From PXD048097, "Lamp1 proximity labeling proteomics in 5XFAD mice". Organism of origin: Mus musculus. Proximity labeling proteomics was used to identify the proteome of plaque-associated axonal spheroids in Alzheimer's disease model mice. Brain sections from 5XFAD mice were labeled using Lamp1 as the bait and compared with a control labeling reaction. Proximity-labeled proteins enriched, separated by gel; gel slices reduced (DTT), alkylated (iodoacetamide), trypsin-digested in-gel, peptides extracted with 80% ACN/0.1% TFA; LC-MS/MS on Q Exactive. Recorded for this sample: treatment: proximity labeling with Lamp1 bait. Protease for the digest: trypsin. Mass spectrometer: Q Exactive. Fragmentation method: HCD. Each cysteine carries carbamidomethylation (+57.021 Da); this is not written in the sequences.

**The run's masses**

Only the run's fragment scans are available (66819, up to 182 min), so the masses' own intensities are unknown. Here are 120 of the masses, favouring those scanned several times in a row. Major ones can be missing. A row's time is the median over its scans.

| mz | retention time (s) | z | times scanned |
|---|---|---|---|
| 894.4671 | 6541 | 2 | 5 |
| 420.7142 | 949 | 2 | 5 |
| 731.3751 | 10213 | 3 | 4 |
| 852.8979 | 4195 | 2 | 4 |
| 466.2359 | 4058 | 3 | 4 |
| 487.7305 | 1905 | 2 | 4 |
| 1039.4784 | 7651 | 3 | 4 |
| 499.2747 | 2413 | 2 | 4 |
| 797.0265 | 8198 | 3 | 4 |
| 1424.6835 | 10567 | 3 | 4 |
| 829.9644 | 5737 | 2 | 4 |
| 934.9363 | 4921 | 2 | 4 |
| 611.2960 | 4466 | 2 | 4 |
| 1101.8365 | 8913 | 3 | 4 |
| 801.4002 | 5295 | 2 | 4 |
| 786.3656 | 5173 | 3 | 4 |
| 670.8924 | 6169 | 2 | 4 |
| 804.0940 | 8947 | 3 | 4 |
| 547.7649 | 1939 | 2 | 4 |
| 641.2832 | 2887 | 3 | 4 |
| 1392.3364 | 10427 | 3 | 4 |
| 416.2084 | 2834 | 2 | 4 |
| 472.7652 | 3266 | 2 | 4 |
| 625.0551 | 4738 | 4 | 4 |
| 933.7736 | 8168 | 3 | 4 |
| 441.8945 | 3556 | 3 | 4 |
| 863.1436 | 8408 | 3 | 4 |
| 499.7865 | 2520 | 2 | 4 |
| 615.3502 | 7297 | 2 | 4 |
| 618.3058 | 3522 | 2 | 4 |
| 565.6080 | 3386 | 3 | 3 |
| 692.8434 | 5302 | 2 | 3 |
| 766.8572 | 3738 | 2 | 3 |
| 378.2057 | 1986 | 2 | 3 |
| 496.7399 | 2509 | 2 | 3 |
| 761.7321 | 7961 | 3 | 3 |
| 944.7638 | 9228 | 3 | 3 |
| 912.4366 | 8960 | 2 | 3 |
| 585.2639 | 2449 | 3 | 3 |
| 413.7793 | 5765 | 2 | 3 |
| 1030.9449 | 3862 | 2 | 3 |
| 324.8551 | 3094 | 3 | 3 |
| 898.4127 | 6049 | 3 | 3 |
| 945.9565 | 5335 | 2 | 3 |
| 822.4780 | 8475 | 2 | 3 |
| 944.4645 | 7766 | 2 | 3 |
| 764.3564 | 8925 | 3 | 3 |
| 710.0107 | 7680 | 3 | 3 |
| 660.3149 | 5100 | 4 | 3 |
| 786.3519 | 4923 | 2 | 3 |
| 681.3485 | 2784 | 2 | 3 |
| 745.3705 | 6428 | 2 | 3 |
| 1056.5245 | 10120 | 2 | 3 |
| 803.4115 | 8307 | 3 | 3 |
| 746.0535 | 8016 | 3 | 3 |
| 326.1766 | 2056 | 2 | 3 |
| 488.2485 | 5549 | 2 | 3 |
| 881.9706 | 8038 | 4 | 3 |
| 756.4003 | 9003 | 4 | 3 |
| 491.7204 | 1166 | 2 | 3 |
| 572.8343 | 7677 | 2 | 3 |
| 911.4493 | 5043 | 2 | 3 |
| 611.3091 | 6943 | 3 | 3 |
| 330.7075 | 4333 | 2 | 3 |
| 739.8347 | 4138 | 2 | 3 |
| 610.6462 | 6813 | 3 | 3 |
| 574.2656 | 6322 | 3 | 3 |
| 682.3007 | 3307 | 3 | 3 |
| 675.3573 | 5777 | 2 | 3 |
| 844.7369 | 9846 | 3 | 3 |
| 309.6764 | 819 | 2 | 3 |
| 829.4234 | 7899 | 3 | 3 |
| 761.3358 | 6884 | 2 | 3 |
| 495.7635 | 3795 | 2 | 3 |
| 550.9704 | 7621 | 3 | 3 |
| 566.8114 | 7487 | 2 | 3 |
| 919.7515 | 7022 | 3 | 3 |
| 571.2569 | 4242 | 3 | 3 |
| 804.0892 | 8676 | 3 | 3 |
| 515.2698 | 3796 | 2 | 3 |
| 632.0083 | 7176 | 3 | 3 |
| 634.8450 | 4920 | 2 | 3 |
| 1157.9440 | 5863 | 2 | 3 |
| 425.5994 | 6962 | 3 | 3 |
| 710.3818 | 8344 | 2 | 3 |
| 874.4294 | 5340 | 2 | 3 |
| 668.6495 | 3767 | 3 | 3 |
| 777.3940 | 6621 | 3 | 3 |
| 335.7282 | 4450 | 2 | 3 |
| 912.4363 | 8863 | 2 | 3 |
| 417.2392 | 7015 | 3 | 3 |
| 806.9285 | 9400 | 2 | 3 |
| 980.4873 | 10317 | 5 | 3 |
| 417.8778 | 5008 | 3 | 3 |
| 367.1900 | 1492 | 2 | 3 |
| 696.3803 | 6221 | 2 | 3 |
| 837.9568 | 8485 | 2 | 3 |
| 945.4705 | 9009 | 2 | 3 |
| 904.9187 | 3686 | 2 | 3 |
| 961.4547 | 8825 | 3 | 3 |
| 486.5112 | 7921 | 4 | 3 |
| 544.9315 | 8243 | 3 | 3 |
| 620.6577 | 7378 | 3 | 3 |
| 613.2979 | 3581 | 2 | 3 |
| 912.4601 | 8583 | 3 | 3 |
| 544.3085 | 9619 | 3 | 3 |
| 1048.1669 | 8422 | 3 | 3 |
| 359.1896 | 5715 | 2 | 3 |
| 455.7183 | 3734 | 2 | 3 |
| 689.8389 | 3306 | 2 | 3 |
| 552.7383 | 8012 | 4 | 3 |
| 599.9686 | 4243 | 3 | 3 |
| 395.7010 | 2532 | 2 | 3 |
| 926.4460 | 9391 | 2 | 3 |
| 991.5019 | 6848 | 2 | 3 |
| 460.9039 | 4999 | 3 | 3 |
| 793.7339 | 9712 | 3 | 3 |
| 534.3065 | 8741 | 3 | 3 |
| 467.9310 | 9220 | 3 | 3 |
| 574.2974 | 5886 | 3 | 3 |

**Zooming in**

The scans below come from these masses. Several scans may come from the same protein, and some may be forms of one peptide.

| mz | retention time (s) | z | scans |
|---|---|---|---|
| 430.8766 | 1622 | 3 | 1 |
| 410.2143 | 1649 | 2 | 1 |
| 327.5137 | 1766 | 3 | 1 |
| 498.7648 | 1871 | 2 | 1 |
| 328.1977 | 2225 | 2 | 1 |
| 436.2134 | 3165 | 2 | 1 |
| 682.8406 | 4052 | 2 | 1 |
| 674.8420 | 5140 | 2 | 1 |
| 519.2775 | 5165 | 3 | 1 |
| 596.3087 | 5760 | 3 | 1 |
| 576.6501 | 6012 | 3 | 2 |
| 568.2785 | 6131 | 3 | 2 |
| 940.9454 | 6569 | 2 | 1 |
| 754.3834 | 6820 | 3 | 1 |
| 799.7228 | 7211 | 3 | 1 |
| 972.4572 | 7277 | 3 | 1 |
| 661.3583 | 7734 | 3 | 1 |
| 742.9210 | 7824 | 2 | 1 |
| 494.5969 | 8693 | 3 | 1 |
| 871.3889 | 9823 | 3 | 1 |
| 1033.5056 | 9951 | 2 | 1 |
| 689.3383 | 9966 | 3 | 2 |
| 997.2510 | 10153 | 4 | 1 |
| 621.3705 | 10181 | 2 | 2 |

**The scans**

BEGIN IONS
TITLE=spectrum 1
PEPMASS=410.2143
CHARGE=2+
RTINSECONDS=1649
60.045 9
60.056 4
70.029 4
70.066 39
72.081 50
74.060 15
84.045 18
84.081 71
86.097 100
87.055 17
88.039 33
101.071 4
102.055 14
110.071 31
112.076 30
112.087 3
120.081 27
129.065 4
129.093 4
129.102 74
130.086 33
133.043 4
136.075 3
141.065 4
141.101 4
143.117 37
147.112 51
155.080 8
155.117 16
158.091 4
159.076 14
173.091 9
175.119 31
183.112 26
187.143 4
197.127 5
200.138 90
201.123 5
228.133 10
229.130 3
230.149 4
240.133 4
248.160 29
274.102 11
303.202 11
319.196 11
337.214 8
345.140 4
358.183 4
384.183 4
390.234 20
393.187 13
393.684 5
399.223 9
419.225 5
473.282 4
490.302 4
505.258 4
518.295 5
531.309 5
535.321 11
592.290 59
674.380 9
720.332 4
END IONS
Annotated peaks:
| m/z | ion |
|---|---|
| 147.112 | y1 |
| 248.160 | y2 |
| 319.196 | y3 |
| 390.234 | y4 |
| 505.258 | y5 |
| 592.290 | y6 |
| 228.133 | b2 |
| 129.102 | y1-H2O |
| 130.086 | y1-NH3 |
| 230.149 | y2-H2O |
| 87.055 | a1 |
| 200.138 | a2 |
| 274.102 | int SDA |
| 345.140 | int SDAA |
| 60.045 | imm. S |
| 74.060 | imm. T |
| 84.081 | imm. K-NH3 |
| 86.097 | imm. L/I |
| 88.039 | imm. D |
Ranking:
1. NLSDAATK (99%)

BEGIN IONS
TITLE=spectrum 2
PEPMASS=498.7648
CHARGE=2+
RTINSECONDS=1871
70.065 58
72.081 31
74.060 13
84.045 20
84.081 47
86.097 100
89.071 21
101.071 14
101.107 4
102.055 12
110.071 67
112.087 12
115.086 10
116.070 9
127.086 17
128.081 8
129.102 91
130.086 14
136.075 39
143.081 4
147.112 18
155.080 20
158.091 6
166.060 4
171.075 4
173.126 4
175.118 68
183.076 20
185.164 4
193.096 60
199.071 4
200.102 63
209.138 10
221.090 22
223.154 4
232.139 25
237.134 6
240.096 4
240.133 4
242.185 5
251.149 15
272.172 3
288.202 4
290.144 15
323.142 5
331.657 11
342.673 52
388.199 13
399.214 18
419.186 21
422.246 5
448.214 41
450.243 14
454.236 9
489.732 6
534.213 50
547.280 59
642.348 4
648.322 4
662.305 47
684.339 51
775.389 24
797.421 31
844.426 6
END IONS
Annotated peaks:
| m/z | ion |
|---|---|
| 175.118 | y1 |
| 290.144 | y2 |
| 547.280 | y4 |
| 684.339 | y5 |
| 342.673 | y5^2 |
| 797.421 | y6 |
| 399.214 | y6^2 |
| 200.102 | b2 |
| 450.243 | b4 |
| 158.091 | y1-NH3 |
| 183.076 | b2-NH3 |
| 101.071 | a1 |
| 422.246 | a4 |
| 84.045 | imm. E-H2O |
| 84.081 | imm. K-NH3 |
| 86.097 | imm. L/I |
| 101.107 | imm. K |
| 102.055 | imm. E |
| 110.071 | imm. H |
| 112.087 | imm. R-NH3 |
Ranking:
1. QALHEKDR (50%)
2. QALEHKDR (25%)
Probable co-eluting peptide: GYLKDEDR (2+, m/z 498.24): b2 221.090, y3 419.186, y4 534.213, y5 662.305, y6 775.389

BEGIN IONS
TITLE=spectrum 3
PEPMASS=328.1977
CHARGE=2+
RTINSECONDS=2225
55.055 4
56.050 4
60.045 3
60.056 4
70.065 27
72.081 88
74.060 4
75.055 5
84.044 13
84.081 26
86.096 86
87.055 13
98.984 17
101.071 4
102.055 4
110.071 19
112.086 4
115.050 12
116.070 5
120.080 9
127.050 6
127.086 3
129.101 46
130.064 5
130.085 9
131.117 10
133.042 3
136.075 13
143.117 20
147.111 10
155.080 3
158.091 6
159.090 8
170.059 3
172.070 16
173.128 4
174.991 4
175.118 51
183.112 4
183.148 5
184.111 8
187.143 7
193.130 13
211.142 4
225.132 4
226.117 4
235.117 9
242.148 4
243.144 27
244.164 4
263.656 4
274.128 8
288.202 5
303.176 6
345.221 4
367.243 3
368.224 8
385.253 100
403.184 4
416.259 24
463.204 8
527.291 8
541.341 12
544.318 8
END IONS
Annotated peaks:
| m/z | ion |
|---|---|
| 175.118 | y1 |
| 288.202 | y2 |
| 385.253 | y3 |
| 541.341 | y5 |
| 115.050 | b2 |
| 172.070 | b3 |
| 158.091 | y1-NH3 |
| 367.243 | y3-H2O |
| 368.224 | y3-NH3 |
| 87.055 | a2 |
| 183.148 | int PL-CO |
| 211.142 | int PL |
| 70.065 | imm. P |
| 72.081 | imm. V |
| 86.096 | imm. L/I |
| 112.086 | imm. R-NH3 |
Ranking:
1. GGGVPLR (95%)

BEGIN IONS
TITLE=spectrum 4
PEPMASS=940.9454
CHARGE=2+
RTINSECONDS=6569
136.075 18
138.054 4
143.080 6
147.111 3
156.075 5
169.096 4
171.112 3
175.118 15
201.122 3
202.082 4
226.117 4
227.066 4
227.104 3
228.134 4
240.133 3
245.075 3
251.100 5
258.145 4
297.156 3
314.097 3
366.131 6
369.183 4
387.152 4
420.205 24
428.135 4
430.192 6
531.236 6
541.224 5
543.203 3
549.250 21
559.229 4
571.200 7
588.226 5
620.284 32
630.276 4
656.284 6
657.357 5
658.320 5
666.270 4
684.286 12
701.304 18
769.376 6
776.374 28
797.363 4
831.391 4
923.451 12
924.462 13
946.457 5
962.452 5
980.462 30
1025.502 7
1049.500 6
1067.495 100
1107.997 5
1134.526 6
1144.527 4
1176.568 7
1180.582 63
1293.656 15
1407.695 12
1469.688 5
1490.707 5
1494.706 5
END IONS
Annotated peaks:
| m/z | ion |
|---|---|
| 147.111 | y1 |
| 420.205 | y4 |
| 549.250 | y5 |
| 620.284 | y6 |
| 776.374 | y8 |
| 923.451 | y9 |
| 980.462 | y10 |
| 1067.495 | y11 |
| 1180.582 | y12 |
| 1293.656 | y13 |
| 1407.695 | y14 |
| 1494.706 | y15 |
| 143.080 | b2 |
| 387.152 | b4 |
| 588.226 | b6 |
| 701.304 | b7 |
| 258.145 | y2-H2O |
| 531.236 | y5-H2O |
| 962.452 | y10-H2O |
| 1049.500 | y11-H2O |
| 571.200 | b6-NH3 |
| 684.286 | b7-NH3 |
| 797.363 | b8-NH3 |
| 1144.527 | b12-H2O |
| 171.112 | int VA |
| 201.122 | int IS |
| 202.082 | int SN |
| 227.066 | int ED-H2O |
| 228.134 | int NL |
| 245.075 | int ED |
| 430.192 | int DSNL |
| 924.462 | y9 M+1 |
Ranking:
1. AAEDSNLISGFGVAEGSEK (99%)

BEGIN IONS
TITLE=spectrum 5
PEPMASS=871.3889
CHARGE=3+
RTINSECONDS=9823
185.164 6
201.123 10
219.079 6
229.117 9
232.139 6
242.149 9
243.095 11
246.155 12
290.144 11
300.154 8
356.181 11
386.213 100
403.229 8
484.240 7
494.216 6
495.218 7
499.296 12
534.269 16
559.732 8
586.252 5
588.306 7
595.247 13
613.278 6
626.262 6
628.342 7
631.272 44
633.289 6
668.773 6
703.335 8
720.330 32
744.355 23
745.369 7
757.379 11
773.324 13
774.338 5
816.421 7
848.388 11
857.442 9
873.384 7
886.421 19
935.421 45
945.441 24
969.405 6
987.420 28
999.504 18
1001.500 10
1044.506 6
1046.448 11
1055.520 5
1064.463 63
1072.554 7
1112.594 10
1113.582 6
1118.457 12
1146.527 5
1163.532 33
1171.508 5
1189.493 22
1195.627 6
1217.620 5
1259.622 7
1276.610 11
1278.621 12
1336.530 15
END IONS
Annotated peaks:
| m/z | ion |
|---|---|
| 290.144 | y2 |
| 403.229 | y3 |
| 534.269 | y4 |
| 720.330 | y6 |
| 848.388 | y7 |
| 935.421 | y8 |
| 1064.463 | y9 |
| 1163.532 | y10 |
| 1276.610 | y11 |
| 495.218 | b4 |
| 626.262 | b5 |
| 773.324 | b6 |
| 987.420 | b8 |
| 494.216 | b8^2 |
| 1118.457 | b9 |
| 559.732 | b9^2 |
| 1189.493 | b10 |
| 595.247 | b10^2 |
| 1336.530 | b11 |
| 668.773 | b11^2 |
| 1046.448 | y9-H2O |
| 969.405 | b8-H2O |
| 586.252 | b10-H2O^2 |
| 201.123 | int VE-CO |
| 219.079 | int AM(+15.99) |
| 229.117 | int VE |
Ranking:
1. ELHDMFVDMAM(+15.99)LVESQGEMIDR (99%)
Probable co-eluting peptide: IYDDDFFQNLDGVANALDNIDAR (3+, m/z 872.08): y2 246.155, y5 588.306, y6 703.335, y7 816.421, y9 1001.500

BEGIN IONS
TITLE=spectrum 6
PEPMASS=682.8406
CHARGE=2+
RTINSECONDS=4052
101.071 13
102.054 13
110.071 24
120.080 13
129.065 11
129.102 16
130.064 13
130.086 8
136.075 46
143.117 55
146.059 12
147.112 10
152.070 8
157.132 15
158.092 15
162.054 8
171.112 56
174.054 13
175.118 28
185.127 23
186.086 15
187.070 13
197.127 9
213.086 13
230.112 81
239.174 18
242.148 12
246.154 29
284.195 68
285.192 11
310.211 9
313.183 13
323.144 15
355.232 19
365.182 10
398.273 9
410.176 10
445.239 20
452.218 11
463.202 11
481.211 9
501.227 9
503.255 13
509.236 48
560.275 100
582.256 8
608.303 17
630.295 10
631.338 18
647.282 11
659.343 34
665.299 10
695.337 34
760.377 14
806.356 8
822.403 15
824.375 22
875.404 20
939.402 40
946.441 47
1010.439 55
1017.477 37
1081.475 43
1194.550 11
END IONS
Annotated peaks:
| m/z | ion |
|---|---|
| 147.112 | y1 |
| 365.182 | y3 |
| 452.218 | y4 |
| 509.236 | y5 |
| 608.303 | y6 |
| 695.337 | y7 |
| 824.375 | y8 |
| 939.402 | y9 |
| 1010.439 | y10 |
| 1081.475 | y11 |
| 1194.550 | y12 |
| 171.112 | b2 |
| 284.195 | b3 |
| 355.232 | b4 |
| 129.102 | y1-H2O |
| 130.086 | y1-NH3 |
| 445.239 | y5-CH4SO |
| 631.338 | y7-CH4SO |
| 760.377 | y8-CH4SO |
| 875.404 | y9-CH4SO |
| 946.441 | y10-CH4SO |
| 1017.477 | y11-CH4SO |
| 143.117 | a2 |
| 102.054 | imm. E |
Ranking:
1. GILAADESVGSM(+15.99)AK (99%)

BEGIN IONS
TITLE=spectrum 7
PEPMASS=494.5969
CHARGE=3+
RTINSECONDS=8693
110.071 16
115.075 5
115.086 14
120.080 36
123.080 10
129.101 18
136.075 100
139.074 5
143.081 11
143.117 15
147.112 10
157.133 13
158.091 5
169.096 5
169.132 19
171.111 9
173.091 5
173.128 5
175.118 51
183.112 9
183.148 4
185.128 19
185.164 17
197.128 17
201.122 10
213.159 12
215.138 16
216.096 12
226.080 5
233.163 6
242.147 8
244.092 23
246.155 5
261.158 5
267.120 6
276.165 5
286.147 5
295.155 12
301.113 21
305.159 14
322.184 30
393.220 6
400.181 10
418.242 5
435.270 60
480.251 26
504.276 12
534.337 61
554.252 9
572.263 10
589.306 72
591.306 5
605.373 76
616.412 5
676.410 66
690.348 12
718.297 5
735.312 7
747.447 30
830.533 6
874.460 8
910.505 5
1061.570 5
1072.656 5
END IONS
Annotated peaks:
| m/z | ion |
|---|---|
| 175.118 | y1 |
| 322.184 | y2 |
| 435.270 | y3 |
| 534.337 | y4 |
| 605.373 | y5 |
| 676.410 | y6 |
| 747.447 | y7 |
| 910.505 | y8 |
| 244.092 | b2 |
| 301.113 | b3 |
| 400.181 | b4 |
| 572.263 | b6 |
| 158.091 | y1-NH3 |
| 305.159 | y2-NH3 |
| 418.242 | y3-NH3 |
| 226.080 | b2-H2O |
| 554.252 | b6-H2O |
| 718.297 | b7-NH3 |
| 216.096 | a2 |
| 115.086 | int AA-CO |
| 143.081 | int AA |
| 143.117 | int VA-CO |
| 171.111 | int VA |
| 173.091 | int AT |
| 185.164 | int VL-CO |
| 213.159 | int VL |
| 233.163 | int LF-CO |
| 242.147 | int AAV |
| 261.158 | int LF |
| 120.080 | imm. F |
| 136.075 | imm. Y |
Ranking:
1. NEGVATYAAAVLFR (99%)

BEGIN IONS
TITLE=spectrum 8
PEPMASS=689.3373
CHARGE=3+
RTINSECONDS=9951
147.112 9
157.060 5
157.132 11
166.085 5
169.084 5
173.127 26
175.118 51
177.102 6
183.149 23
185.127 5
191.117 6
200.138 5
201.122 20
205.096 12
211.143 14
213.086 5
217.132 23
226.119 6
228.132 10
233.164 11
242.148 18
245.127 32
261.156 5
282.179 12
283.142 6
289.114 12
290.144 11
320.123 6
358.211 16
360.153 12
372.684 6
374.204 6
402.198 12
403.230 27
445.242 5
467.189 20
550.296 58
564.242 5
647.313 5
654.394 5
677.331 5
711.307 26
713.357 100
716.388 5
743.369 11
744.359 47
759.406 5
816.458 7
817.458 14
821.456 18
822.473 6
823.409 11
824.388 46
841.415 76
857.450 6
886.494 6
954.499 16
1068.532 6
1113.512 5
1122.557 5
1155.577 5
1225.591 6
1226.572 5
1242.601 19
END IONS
Annotated peaks:
| m/z | ion |
|---|---|
| 175.118 | y1 |
| 290.144 | y2 |
| 403.230 | y3 |
| 550.296 | y4 |
| 713.357 | y5 |
| 841.415 | y6 |
| 954.499 | y7 |
| 1068.532 | y8 |
| 1155.577 | y9 |
| 1242.601 | y10 |
| 205.096 | b2 |
| 467.189 | b4 |
| 564.242 | b5 |
| 711.307 | b6 |
| 824.388 | b7 |
| 1225.591 | b11 |
| 823.409 | y6-H2O |
| 743.369 | y12-NH3^2 |
| 177.102 | a2 |
| 173.127 | int IS-CO |
| 200.138 | int NI-CO |
| 201.122 | int IS |
| 213.086 | int DP |
| 217.132 | int PF-CO |
| 228.132 | int NI |
| 233.164 | int FI-CO |
| 242.148 | int IQ |
| 245.127 | int PF |
| 261.156 | int FI |
| 289.114 | int SSN |
| 320.123 | int GFD |
| 358.211 | int PFI |
| 360.153 | int FDP |
| 402.198 | int ISSN |
| 445.242 | int PFIS |
Ranking:
1. FGFDPFISSNIQYFLDR (99%)

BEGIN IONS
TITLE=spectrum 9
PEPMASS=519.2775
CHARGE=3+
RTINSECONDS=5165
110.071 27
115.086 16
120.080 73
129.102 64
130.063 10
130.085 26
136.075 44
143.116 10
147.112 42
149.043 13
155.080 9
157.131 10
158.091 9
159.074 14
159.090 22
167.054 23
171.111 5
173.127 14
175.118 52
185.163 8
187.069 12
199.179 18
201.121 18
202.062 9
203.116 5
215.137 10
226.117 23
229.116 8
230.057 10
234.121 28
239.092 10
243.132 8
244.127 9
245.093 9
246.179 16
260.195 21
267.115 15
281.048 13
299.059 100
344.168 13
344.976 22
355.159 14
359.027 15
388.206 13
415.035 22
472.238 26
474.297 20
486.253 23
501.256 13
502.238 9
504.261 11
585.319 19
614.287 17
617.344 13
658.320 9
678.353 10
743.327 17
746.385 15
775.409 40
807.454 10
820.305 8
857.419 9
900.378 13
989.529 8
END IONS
Annotated peaks:
| m/z | ion |
|---|---|
| 147.112 | y1 |
| 246.179 | y2 |
| 504.261 | y4 |
| 617.344 | y5 |
| 746.385 | y6 |
| 486.253 | y8^2 |
| 244.127 | b2 |
| 472.238 | b4 |
| 585.319 | b5 |
| 129.102 | y1-H2O |
| 130.085 | y1-NH3 |
| 857.419 | y7-NH3 |
| 226.117 | b2-H2O |
| 355.159 | b3-H2O |
Ranking:
1. DKEVIPQEIEEVK (99%)

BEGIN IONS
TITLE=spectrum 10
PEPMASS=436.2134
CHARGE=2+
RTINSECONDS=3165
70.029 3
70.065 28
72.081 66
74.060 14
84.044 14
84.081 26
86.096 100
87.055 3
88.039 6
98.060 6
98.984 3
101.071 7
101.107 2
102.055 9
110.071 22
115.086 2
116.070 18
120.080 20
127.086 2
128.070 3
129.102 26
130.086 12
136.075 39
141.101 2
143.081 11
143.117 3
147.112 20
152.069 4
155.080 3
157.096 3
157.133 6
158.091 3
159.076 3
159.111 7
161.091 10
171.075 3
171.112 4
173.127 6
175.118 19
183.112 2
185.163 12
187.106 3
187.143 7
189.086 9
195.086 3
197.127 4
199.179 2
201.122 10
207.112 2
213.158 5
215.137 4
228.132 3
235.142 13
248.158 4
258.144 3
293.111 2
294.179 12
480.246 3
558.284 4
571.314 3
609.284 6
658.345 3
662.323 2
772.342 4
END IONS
Annotated peaks:
| m/z | ion |
|---|---|
| 147.112 | y1 |
| 294.179 | y2 |
| 480.246 | y4 |
| 609.284 | y5 |
| 772.342 | y6 |
| 129.102 | y1-H2O |
| 130.086 | y1-NH3 |
| 235.142 | a2 |
| 72.081 | imm. V |
| 84.044 | imm. E-H2O |
| 84.081 | imm. K-NH3 |
| 88.039 | imm. D |
| 101.107 | imm. K |
| 102.055 | imm. E |
| 120.080 | imm. F |
| 136.075 | imm. Y |
Ranking:
1. VYEADFK (99%)

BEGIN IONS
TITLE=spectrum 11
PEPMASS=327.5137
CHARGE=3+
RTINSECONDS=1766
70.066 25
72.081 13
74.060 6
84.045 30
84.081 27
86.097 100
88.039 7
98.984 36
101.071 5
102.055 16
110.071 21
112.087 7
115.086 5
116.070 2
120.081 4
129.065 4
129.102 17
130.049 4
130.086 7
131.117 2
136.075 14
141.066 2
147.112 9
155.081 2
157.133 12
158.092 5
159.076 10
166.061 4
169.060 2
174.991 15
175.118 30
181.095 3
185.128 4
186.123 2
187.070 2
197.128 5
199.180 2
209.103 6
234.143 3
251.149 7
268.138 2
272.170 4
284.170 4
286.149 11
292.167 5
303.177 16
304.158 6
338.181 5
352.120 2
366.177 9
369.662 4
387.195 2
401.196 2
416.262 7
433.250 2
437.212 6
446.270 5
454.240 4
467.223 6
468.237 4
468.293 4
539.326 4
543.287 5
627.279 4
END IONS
Annotated peaks:
| m/z | ion |
|---|---|
| 175.118 | y1 |
| 303.177 | y2 |
| 416.262 | y3 |
| 251.149 | b2 |
| 366.177 | b3 |
| 437.212 | b4 |
| 158.092 | y1-NH3 |
| 286.149 | y2-NH3 |
| 338.181 | a3 |
| 84.045 | imm. Q-NH3 |
| 86.097 | imm. L/I |
| 88.039 | imm. D |
| 101.071 | imm. Q |
| 110.071 | imm. H |
| 112.087 | imm. R-NH3 |
Ranking:
1. IHDAQLQR (99%)

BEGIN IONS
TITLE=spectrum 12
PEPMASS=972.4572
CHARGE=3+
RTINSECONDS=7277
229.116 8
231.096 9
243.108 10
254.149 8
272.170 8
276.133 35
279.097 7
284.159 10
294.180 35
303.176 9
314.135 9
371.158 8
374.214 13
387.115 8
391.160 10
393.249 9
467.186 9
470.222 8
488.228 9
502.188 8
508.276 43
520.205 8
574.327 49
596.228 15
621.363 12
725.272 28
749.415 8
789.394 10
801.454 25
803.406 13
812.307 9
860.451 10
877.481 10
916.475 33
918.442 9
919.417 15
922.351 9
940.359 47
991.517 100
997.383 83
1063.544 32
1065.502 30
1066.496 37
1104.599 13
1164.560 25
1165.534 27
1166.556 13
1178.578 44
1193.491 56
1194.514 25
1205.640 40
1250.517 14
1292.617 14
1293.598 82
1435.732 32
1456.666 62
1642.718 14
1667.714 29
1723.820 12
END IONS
Annotated peaks:
| m/z | ion |
|---|---|
| 294.180 | y2 |
| 393.249 | y3 |
| 508.276 | y4 |
| 621.363 | y5 |
| 749.415 | y6 |
| 877.481 | y7 |
| 991.517 | y8 |
| 1104.599 | y9 |
| 1205.640 | y10 |
| 1435.732 | y12 |
| 1293.598 | y23^2 |
| 467.186 | b4 |
| 596.228 | b5 |
| 725.272 | b6 |
| 812.307 | b7 |
| 940.359 | b8 |
| 997.383 | b9 |
| 1193.491 | b11 |
| 1250.517 | b12 |
| 860.451 | y7-NH3 |
| 922.351 | b8-H2O |
| 229.116 | int LD |
| 231.096 | int TE |
| 243.108 | int NQ |
| 254.149 | int GPV |
Ranking:
1. AEEHEESQGPVGTETETINQQLDVFK (99%)

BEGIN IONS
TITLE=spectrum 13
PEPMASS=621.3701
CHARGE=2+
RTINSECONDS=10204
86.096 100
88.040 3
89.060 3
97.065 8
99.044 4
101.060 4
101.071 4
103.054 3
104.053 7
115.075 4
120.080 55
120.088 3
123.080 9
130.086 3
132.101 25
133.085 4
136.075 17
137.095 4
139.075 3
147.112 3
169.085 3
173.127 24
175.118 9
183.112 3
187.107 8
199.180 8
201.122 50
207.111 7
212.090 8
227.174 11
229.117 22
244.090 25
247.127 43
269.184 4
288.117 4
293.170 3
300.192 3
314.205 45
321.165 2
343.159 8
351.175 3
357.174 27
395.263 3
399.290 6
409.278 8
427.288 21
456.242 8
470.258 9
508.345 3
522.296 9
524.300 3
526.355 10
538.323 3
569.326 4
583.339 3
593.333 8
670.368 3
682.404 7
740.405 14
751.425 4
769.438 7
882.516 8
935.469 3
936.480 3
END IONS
Annotated peaks:
| m/z | ion |
|---|---|
| 132.101 | y1 |
| 247.127 | y2 |
| 201.122 | b2 |
| 314.205 | b3 |
| 427.288 | b4 |
| 526.355 | b5 |
| 769.438 | b7 |
| 882.516 | b8 |
| 229.117 | y2-H2O |
| 583.339 | y5-H2O |
| 183.112 | b2-H2O |
| 409.278 | b4-H2O |
| 508.345 | b5-H2O |
| 751.425 | b7-H2O |
| 173.127 | a2 |
| 199.180 | int LL-CO |
| 227.174 | int LL |
| 244.090 | int DQ |
| 343.159 | int VDQ |
| 357.174 | int DQL |
| 456.242 | int LVDQ |
| 470.258 | int DQLI |
| 86.096 | imm. L/I |
| 88.040 | imm. D |
| 101.071 | imm. Q |
Ranking:
1. SLLLVDQLIDL (99%)

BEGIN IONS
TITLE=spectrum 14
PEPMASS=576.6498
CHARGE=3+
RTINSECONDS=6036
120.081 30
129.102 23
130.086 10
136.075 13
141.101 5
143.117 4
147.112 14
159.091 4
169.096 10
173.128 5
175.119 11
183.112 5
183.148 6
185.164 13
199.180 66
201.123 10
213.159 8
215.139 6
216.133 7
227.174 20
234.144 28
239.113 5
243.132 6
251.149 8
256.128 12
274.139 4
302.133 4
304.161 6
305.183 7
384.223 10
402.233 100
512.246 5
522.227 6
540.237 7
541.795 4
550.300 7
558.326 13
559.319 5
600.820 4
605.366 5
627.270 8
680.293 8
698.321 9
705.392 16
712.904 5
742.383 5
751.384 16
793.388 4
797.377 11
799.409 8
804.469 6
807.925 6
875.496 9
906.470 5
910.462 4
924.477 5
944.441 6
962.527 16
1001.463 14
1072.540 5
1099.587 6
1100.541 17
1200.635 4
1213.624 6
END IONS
Annotated peaks:
| m/z | ion |
|---|---|
| 147.112 | y1 |
| 234.144 | y2 |
| 305.183 | y3 |
| 402.233 | y4 |
| 558.326 | y6 |
| 705.392 | y7 |
| 875.496 | y9 |
| 962.527 | y10 |
| 1099.587 | y11 |
| 550.300 | y11^2 |
| 1200.635 | y12 |
| 600.820 | y12^2 |
| 751.384 | y15^2 |
| 807.925 | y16^2 |
| 227.174 | b2 |
| 924.477 | b9 |
| 129.102 | y1-H2O |
| 130.086 | y1-NH3 |
| 216.133 | y2-H2O |
| 384.223 | y4-H2O |
| 742.383 | y15-H2O^2 |
| 799.409 | y16-NH3^2 |
| 906.470 | b9-H2O |
| 199.180 | a2 |
| 141.101 | int PA-CO |
| 169.096 | int PA |
| 173.128 | int LS-CO |
| 183.112 | int LS-H2O |
| 201.123 | int LS |
| 239.113 | int TH |
| 256.128 | int PAS |
| 302.133 | int SDV |
| 120.081 | imm. F |
Ranking:
1. ILSDVTHSAVFGVPASK (99%)

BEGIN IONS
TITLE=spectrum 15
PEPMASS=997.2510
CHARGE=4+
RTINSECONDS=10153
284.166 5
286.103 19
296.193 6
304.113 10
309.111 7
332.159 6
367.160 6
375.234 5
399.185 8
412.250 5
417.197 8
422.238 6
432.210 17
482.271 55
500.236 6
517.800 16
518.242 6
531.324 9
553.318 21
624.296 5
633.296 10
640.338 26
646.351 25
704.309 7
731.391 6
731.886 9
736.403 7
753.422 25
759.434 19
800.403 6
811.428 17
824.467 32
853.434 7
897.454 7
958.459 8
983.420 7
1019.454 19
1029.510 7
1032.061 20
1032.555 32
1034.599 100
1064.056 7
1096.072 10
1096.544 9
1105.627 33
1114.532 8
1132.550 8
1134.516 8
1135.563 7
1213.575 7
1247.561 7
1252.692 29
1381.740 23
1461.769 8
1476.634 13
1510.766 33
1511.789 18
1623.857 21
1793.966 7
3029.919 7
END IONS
Annotated peaks:
| m/z | ion |
|---|---|
| 284.166 | y2 |
| 482.271 | y4 |
| 553.318 | y5 |
| 640.338 | y6 |
| 753.422 | y7 |
| 824.467 | y8 |
| 1034.599 | y10 |
| 517.800 | y10^2 |
| 1105.627 | y11 |
| 1252.692 | y12 |
| 1381.740 | y13 |
| 1510.766 | y14 |
| 1623.857 | y15 |
| 1793.966 | y17 |
| 1032.061 | y20^2 |
| 304.113 | b3 |
| 417.197 | b4 |
| 518.242 | b5 |
| 704.309 | b7 |
| 1019.454 | b10 |
| 1132.550 | b11 |
| 1247.561 | b12 |
| 736.403 | y7-NH3 |
| 286.103 | b3-H2O |
| 399.185 | b4-H2O |
| 500.236 | b5-H2O |
| 1114.532 | b11-H2O |
| 1476.634 | b14-H2O |
| 1032.555 | y20^2 M+1 |
Ranking:
1. TDSLTGEDSLLDCSLLSNPTAGLLEEFAPIALSAPTHK picked at isotope +2 (90%)
2. TDSLTGEDSLLDCSLLSN(+0.98)PTAGLLEEFAPIALSAPTHK picked at isotope +1 (10%)

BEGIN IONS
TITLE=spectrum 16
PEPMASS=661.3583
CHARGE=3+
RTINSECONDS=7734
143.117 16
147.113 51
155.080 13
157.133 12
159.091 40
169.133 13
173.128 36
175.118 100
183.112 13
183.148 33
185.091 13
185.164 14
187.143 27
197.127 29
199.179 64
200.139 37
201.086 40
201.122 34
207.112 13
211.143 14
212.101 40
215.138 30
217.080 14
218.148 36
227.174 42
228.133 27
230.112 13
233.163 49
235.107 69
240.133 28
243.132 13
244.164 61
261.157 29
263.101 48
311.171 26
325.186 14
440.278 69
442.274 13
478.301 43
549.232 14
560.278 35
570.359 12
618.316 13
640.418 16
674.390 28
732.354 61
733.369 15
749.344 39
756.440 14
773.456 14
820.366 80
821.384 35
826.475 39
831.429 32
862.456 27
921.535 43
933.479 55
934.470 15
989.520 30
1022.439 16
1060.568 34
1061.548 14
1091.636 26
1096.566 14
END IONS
Annotated peaks:
| m/z | ion |
|---|---|
| 147.113 | y1 |
| 218.148 | y2 |
| 478.301 | y4 |
| 921.535 | y8 |
| 749.344 | b6 |
| 200.139 | y2-H2O |
| 201.122 | y2-NH3 |
| 240.133 | b2-H2O |
| 185.091 | b3-NH3^2 |
Ranking:
1. KEQFSEALQTTQIFLAK (90%)

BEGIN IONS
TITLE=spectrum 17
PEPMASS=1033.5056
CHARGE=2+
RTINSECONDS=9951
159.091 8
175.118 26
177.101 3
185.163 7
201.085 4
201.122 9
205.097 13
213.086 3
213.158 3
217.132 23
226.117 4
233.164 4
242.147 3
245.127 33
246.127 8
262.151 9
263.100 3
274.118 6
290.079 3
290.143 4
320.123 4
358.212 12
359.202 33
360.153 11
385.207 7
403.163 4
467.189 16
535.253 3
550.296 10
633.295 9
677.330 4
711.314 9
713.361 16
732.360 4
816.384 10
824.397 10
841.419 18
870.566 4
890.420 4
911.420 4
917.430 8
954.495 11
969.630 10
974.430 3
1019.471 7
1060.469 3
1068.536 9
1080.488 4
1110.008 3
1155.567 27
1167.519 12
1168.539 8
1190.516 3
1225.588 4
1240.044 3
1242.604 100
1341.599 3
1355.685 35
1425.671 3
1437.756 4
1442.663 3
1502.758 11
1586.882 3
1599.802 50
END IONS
The same neutral mass as scan 8, in a different charge state and at about the same time. Recurring here: that scan's y2, y4, y5, y6, y7, y8, y9 and y10.
Annotated peaks:
| m/z | ion |
|---|---|
| 175.118 | y1 |
| 290.143 | y2 |
| 550.296 | y4 |
| 713.361 | y5 |
| 841.419 | y6 |
| 954.495 | y7 |
| 1068.536 | y8 |
| 1155.567 | y9 |
| 1242.604 | y10 |
| 1355.685 | y11 |
| 1502.758 | y12 |
| 1599.802 | y13 |
| 205.097 | b2 |
| 467.189 | b4 |
| 711.314 | b6 |
| 824.397 | b7 |
| 911.420 | b8 |
| 1225.588 | b11 |
| 177.101 | a2 |
| 201.122 | int IS |
| 213.086 | int DP |
| 217.132 | int PF-CO |
| 242.147 | int IQ |
| 245.127 | int PF |
| 263.100 | int FD |
| 320.123 | int GFD |
| 358.212 | int PFI |
| 360.153 | int FDP |
Ranking:
1. FGFDPFISSNIQYFLDR (99%)

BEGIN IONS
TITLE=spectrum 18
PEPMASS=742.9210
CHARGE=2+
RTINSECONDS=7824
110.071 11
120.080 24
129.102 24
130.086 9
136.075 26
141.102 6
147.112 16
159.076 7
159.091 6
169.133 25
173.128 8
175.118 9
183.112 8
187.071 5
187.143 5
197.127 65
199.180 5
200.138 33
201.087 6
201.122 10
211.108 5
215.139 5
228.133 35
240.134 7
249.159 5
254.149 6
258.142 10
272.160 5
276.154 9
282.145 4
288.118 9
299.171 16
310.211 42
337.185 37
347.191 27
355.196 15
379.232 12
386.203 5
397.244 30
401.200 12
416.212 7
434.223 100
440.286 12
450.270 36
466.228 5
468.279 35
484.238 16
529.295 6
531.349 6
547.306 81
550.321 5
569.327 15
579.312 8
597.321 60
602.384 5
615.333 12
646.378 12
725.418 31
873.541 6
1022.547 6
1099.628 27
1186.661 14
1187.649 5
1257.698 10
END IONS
Annotated peaks:
| m/z | ion |
|---|---|
| 147.112 | y1 |
| 531.349 | y5 |
| 602.384 | y6 |
| 873.541 | y9 |
| 1099.628 | y11 |
| 550.321 | y11^2 |
| 1186.661 | y12 |
| 1257.698 | y13 |
| 228.133 | b2 |
| 299.171 | b3 |
| 386.203 | b4 |
| 129.102 | y1-H2O |
| 130.086 | y1-NH3 |
| 211.108 | b2-NH3 |
| 282.145 | b3-NH3 |
| 466.228 | b5-NH3 |
| 200.138 | a2 |
Ranking:
1. NLASPEGTLATLGLK (99%)

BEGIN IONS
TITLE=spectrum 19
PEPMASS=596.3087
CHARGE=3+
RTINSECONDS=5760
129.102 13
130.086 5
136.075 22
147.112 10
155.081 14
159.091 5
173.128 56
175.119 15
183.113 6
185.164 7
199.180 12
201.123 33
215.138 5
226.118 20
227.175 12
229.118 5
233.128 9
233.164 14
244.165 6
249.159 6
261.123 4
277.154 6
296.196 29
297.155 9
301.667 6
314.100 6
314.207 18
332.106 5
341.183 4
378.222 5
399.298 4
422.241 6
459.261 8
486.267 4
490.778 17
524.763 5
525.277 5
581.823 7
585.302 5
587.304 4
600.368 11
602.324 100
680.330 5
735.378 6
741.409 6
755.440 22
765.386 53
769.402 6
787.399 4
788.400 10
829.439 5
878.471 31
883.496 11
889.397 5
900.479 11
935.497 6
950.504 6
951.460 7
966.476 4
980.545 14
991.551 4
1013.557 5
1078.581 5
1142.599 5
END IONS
Annotated peaks:
| m/z | ion |
|---|---|
| 147.112 | y1 |
| 600.368 | y5 |
| 829.439 | y7 |
| 900.479 | y8 |
| 1013.557 | y9 |
| 1142.599 | y10 |
| 201.123 | b2 |
| 129.102 | y1-H2O |
| 130.086 | y1-NH3 |
| 183.113 | b2-H2O |
| 173.128 | a2 |
Ranking:
1. SLDSELEIANDPDKIK (90%)
Probable co-eluting peptide: LSILYPATTGR (2+, m/z 596.34): y1 175.119, b3 314.207, y6 602.324, y7 765.386, y8 878.471, y9 991.551, y10 1078.581

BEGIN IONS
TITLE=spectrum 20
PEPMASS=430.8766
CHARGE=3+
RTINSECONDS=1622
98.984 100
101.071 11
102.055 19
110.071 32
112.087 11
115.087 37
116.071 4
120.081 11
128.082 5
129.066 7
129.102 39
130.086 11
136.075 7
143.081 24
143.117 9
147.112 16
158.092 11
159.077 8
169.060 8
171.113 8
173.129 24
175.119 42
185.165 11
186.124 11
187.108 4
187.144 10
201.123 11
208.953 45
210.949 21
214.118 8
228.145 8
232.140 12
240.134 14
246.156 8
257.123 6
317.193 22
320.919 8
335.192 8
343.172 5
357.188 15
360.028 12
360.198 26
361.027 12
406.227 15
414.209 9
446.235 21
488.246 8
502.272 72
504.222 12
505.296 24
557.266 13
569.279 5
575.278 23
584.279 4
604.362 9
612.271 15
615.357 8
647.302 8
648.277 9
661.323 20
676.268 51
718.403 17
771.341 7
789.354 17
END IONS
Annotated peaks:
| m/z | ion |
|---|---|
| 175.119 | y1 |
| 232.140 | y2 |
| 360.198 | y3 |
| 502.272 | y5 |
| 615.357 | y6 |
| 228.145 | b2 |
| 357.188 | b3 |
| 504.222 | b4 |
| 676.268 | b6 |
| 789.354 | b7 |
| 158.092 | y1-NH3 |
| 343.172 | y3-NH3 |
| 414.209 | y4-NH3 |
| 612.271 | b6-CH4SO |
| 771.341 | b7-H2O |
| 648.277 | a6 |
| 257.123 | int AQG |
| 101.071 | imm. Q |
| 102.055 | imm. E |
| 112.087 | imm. R-NH3 |
Ranking:
1. RAEM(+15.99)N(+0.98)GLAAQGR (95%)

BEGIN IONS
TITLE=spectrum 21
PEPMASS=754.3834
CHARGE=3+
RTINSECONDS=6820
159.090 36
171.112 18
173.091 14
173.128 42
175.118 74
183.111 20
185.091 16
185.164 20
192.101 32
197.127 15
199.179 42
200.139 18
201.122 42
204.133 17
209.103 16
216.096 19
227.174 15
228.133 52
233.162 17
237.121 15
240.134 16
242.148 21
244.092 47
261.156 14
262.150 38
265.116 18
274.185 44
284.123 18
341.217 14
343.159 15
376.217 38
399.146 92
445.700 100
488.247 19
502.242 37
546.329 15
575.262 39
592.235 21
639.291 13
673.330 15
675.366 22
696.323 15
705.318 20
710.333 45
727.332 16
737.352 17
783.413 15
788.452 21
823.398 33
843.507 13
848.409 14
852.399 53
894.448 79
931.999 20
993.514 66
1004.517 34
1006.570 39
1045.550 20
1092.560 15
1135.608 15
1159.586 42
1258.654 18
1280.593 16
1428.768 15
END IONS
Annotated peaks:
| m/z | ion |
|---|---|
| 376.217 | y3 |
| 546.329 | y5 |
| 675.366 | y6 |
| 788.452 | y7 |
| 1045.550 | y9 |
| 1159.586 | y10 |
| 1258.654 | y11 |
| 1428.768 | y13 |
| 783.413 | y14^2 |
| 931.999 | y17^2 |
| 284.123 | b3 |
| 399.146 | b4 |
| 696.323 | b7 |
| 445.700 | b9^2 |
| 502.242 | b10^2 |
| 673.330 | b13^2 |
| 737.352 | b14^2 |
| 343.159 | int VNE |
Ranking:
1. PGEDPSLHGIVNEQLEAVTQK (99%)

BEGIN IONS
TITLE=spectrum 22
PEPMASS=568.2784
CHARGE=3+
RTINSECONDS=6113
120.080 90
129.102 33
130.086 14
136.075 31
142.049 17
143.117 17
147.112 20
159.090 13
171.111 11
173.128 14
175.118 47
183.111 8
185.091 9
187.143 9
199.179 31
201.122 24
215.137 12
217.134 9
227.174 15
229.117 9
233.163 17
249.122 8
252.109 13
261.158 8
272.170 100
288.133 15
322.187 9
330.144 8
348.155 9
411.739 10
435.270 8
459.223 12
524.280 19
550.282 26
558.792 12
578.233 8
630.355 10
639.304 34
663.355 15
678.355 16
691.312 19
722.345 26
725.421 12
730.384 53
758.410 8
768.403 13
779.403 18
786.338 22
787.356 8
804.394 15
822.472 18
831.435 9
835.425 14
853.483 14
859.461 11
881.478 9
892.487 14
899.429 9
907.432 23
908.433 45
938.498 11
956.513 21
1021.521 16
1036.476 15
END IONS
Annotated peaks:
| m/z | ion |
|---|---|
| 147.112 | y1 |
| 261.158 | y2 |
| 691.312 | y6 |
| 804.394 | y7 |
| 459.223 | b4 |
| 786.338 | b7 |
| 899.429 | b8 |
| 129.102 | y1-H2O |
| 130.086 | y1-NH3 |
| 120.080 | imm. F |
Ranking:
1. (-17.03)-QFSIDPDLLVDSENK (90%)

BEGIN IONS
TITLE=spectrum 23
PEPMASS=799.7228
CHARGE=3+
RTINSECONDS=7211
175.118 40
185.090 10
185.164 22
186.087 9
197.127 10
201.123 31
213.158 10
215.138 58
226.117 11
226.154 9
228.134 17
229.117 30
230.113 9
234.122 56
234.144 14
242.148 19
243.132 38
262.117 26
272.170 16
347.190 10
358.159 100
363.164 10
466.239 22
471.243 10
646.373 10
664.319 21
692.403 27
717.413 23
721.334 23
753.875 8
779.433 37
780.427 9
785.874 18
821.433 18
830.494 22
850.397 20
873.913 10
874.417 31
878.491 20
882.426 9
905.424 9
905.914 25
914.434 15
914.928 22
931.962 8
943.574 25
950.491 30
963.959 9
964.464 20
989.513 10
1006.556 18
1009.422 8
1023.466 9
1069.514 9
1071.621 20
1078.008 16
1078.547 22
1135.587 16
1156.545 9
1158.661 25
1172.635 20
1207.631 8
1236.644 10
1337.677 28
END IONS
Annotated peaks:
| m/z | ion |
|---|---|
| 175.118 | y1 |
| 466.239 | y3 |
| 692.403 | y5 |
| 950.491 | y7 |
| 1207.631 | y9 |
| 785.874 | y12^2 |
| 850.397 | y13^2 |
| 963.959 | y15^2 |
| 1078.008 | y17^2 |
| 243.132 | b2 |
| 358.159 | b3 |
| 471.243 | b4 |
| 914.434 | b8 |
| 753.875 | y12-CH4SO^2 |
| 905.424 | y14-H2O^2 |
| 905.914 | y14-NH3^2 |
| 931.962 | y15-CH4SO^2 |
| 1069.514 | y17-NH3^2 |
| 215.138 | a2 |
| 964.464 | y15^2 M+1 |
Ranking:
1. LEDLVQESM(+15.99)EEKEELLQYR (99%)
Probable co-eluting peptide: NFTTEQVTAM(+15.99)LLSK (2+, m/z 799.91): y2 234.144, b2 262.117, b3 363.164, y7 779.433, y9 1006.556, y11 1236.644

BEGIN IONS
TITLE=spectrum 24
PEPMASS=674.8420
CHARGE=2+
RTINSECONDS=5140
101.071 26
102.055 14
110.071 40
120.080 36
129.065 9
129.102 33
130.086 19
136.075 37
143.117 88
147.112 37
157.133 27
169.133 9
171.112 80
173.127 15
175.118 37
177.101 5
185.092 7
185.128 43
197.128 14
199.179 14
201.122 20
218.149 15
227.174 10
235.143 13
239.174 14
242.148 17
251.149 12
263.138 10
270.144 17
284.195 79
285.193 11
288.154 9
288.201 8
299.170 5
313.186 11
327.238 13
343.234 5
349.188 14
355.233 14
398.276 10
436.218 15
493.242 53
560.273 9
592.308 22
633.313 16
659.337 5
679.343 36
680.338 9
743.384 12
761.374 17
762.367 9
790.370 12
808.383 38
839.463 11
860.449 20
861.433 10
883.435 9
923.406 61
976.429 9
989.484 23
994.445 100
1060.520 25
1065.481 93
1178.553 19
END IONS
Against scan 6, this peptide measures about 16.00 Da lighter. Recurring here: scan 6's b2, b3, b4 and y1. Shifted by that mass: that scan's y3 to 349.188, y4 to 436.218, y5 to 493.242, y6 to 592.308, y7 to 679.343.
Annotated peaks:
| m/z | ion |
|---|---|
| 147.112 | y1 |
| 218.149 | y2 |
| 349.188 | y3 |
| 436.218 | y4 |
| 493.242 | y5 |
| 592.308 | y6 |
| 679.343 | y7 |
| 808.383 | y8 |
| 923.406 | y9 |
| 994.445 | y10 |
| 1065.481 | y11 |
| 1178.553 | y12 |
| 171.112 | b2 |
| 284.195 | b3 |
| 355.233 | b4 |
| 129.102 | y1-H2O |
| 130.086 | y1-NH3 |
| 201.122 | y2-NH3 |
| 790.370 | y8-H2O |
| 976.429 | y10-H2O |
| 143.117 | a2 |
| 327.238 | a4 |
| 157.133 | int LA-CO |
| 185.128 | int LA |
| 199.179 | int IL-CO |
| 227.174 | int IL |
| 102.055 | imm. E |
Ranking:
1. GILAADESVGSMAK (99%)

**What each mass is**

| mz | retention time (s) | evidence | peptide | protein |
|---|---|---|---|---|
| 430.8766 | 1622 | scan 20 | RAEM(+15.99)N(+0.98)GLAAQGR | Aldoc |
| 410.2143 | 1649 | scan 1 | NLSDAATK | Ctnnb1 |
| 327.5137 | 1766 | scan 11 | IHDAQLQR | Dars2 |
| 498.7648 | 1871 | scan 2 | QALHEKDR (uncertain) | - |
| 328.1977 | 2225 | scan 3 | GGGVPLR | Pdk3 (or a close relative) |
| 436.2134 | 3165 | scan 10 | VYEADFK | Tfam |
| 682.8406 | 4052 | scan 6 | GILAADESVGSM(+15.99)AK | Aldoc |
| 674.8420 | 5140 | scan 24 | GILAADESVGSMAK | Aldoc |
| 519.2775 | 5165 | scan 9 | DKEVIPQEIEEVK | Dst |
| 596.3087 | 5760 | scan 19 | SLDSELEIANDPDKIK | Dst |
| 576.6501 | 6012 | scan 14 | ILSDVTHSAVFGVPASK | Aak1 |
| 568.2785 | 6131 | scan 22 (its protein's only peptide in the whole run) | (-17.03)-QFSIDPDLLVDSENK | Hsf2 (or a close relative) (rests on one peptide) |
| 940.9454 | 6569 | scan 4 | AAEDSNLISGFGVAEGSEK | Aak1 |
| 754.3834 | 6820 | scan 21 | PGEDPSLHGIVNEQLEAVTQK | Dst |
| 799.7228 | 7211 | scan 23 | LEDLVQESM(+15.99)EEKEELLQYR | a variant or close relative of Dst |
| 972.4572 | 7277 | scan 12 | AEEHEESQGPVGTETETINQQLDVFK | Dst |
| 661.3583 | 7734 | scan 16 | KEQFSEALQTTQIFLAK | Dst |
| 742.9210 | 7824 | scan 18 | NLASPEGTLATLGLK | Dmxl2 |
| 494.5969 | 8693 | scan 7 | NEGVATYAAAVLFR | Ctnnb1 |
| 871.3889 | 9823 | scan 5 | ELHDMFVDMAM(+15.99)LVESQGEMIDR | Stx1b |
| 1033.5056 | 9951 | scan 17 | FGFDPFISSNIQYFLDR | Pdk3 |
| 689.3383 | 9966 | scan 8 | FGFDPFISSNIQYFLDR | Pdk3 |
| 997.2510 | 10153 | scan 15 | TDSLTGEDSLLDCSLLSNPTAGLLEEFAPIALSAPTHK picked at isotope +2 | Aak1 |
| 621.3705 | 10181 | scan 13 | SLLLVDQLIDL | Aak1 |

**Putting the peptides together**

- Scans 1 and 7: 2 peptides of Catenin beta-1 (Ctnnb1, Q02248). These scans cover residues 387-394 and 648-661 of its 781 residues.
- Scans 3, 8 and 17: 2 peptides of [Pyruvate dehydrogenase (acetyl-transferring)] kinase isozyme 3, mitochondrial (Pdk3, Q922H2). These scans cover residues 137-153 and 289-295 of its 415 residues. 1 of the peptides could also come from a close relative.
- Scans 4, 13, 14 and 15: 4 peptides of AP2-associated protein kinase 1 (Aak1, Q3UHJ0). These scans cover residues 633-649, 854-910 and 949-959 of its 959 residues.
- Scans 6, 20 and 24: 2 peptides of Fructose-bisphosphate aldolase C (Aldoc, P05063). These scans cover residues 29-42 and 331-342 of its 363 residues.
- Scans 9, 12, 16, 19, 21 and 23: 6 peptides of Dystonin (Dst, Q91ZU6) or of its close relatives.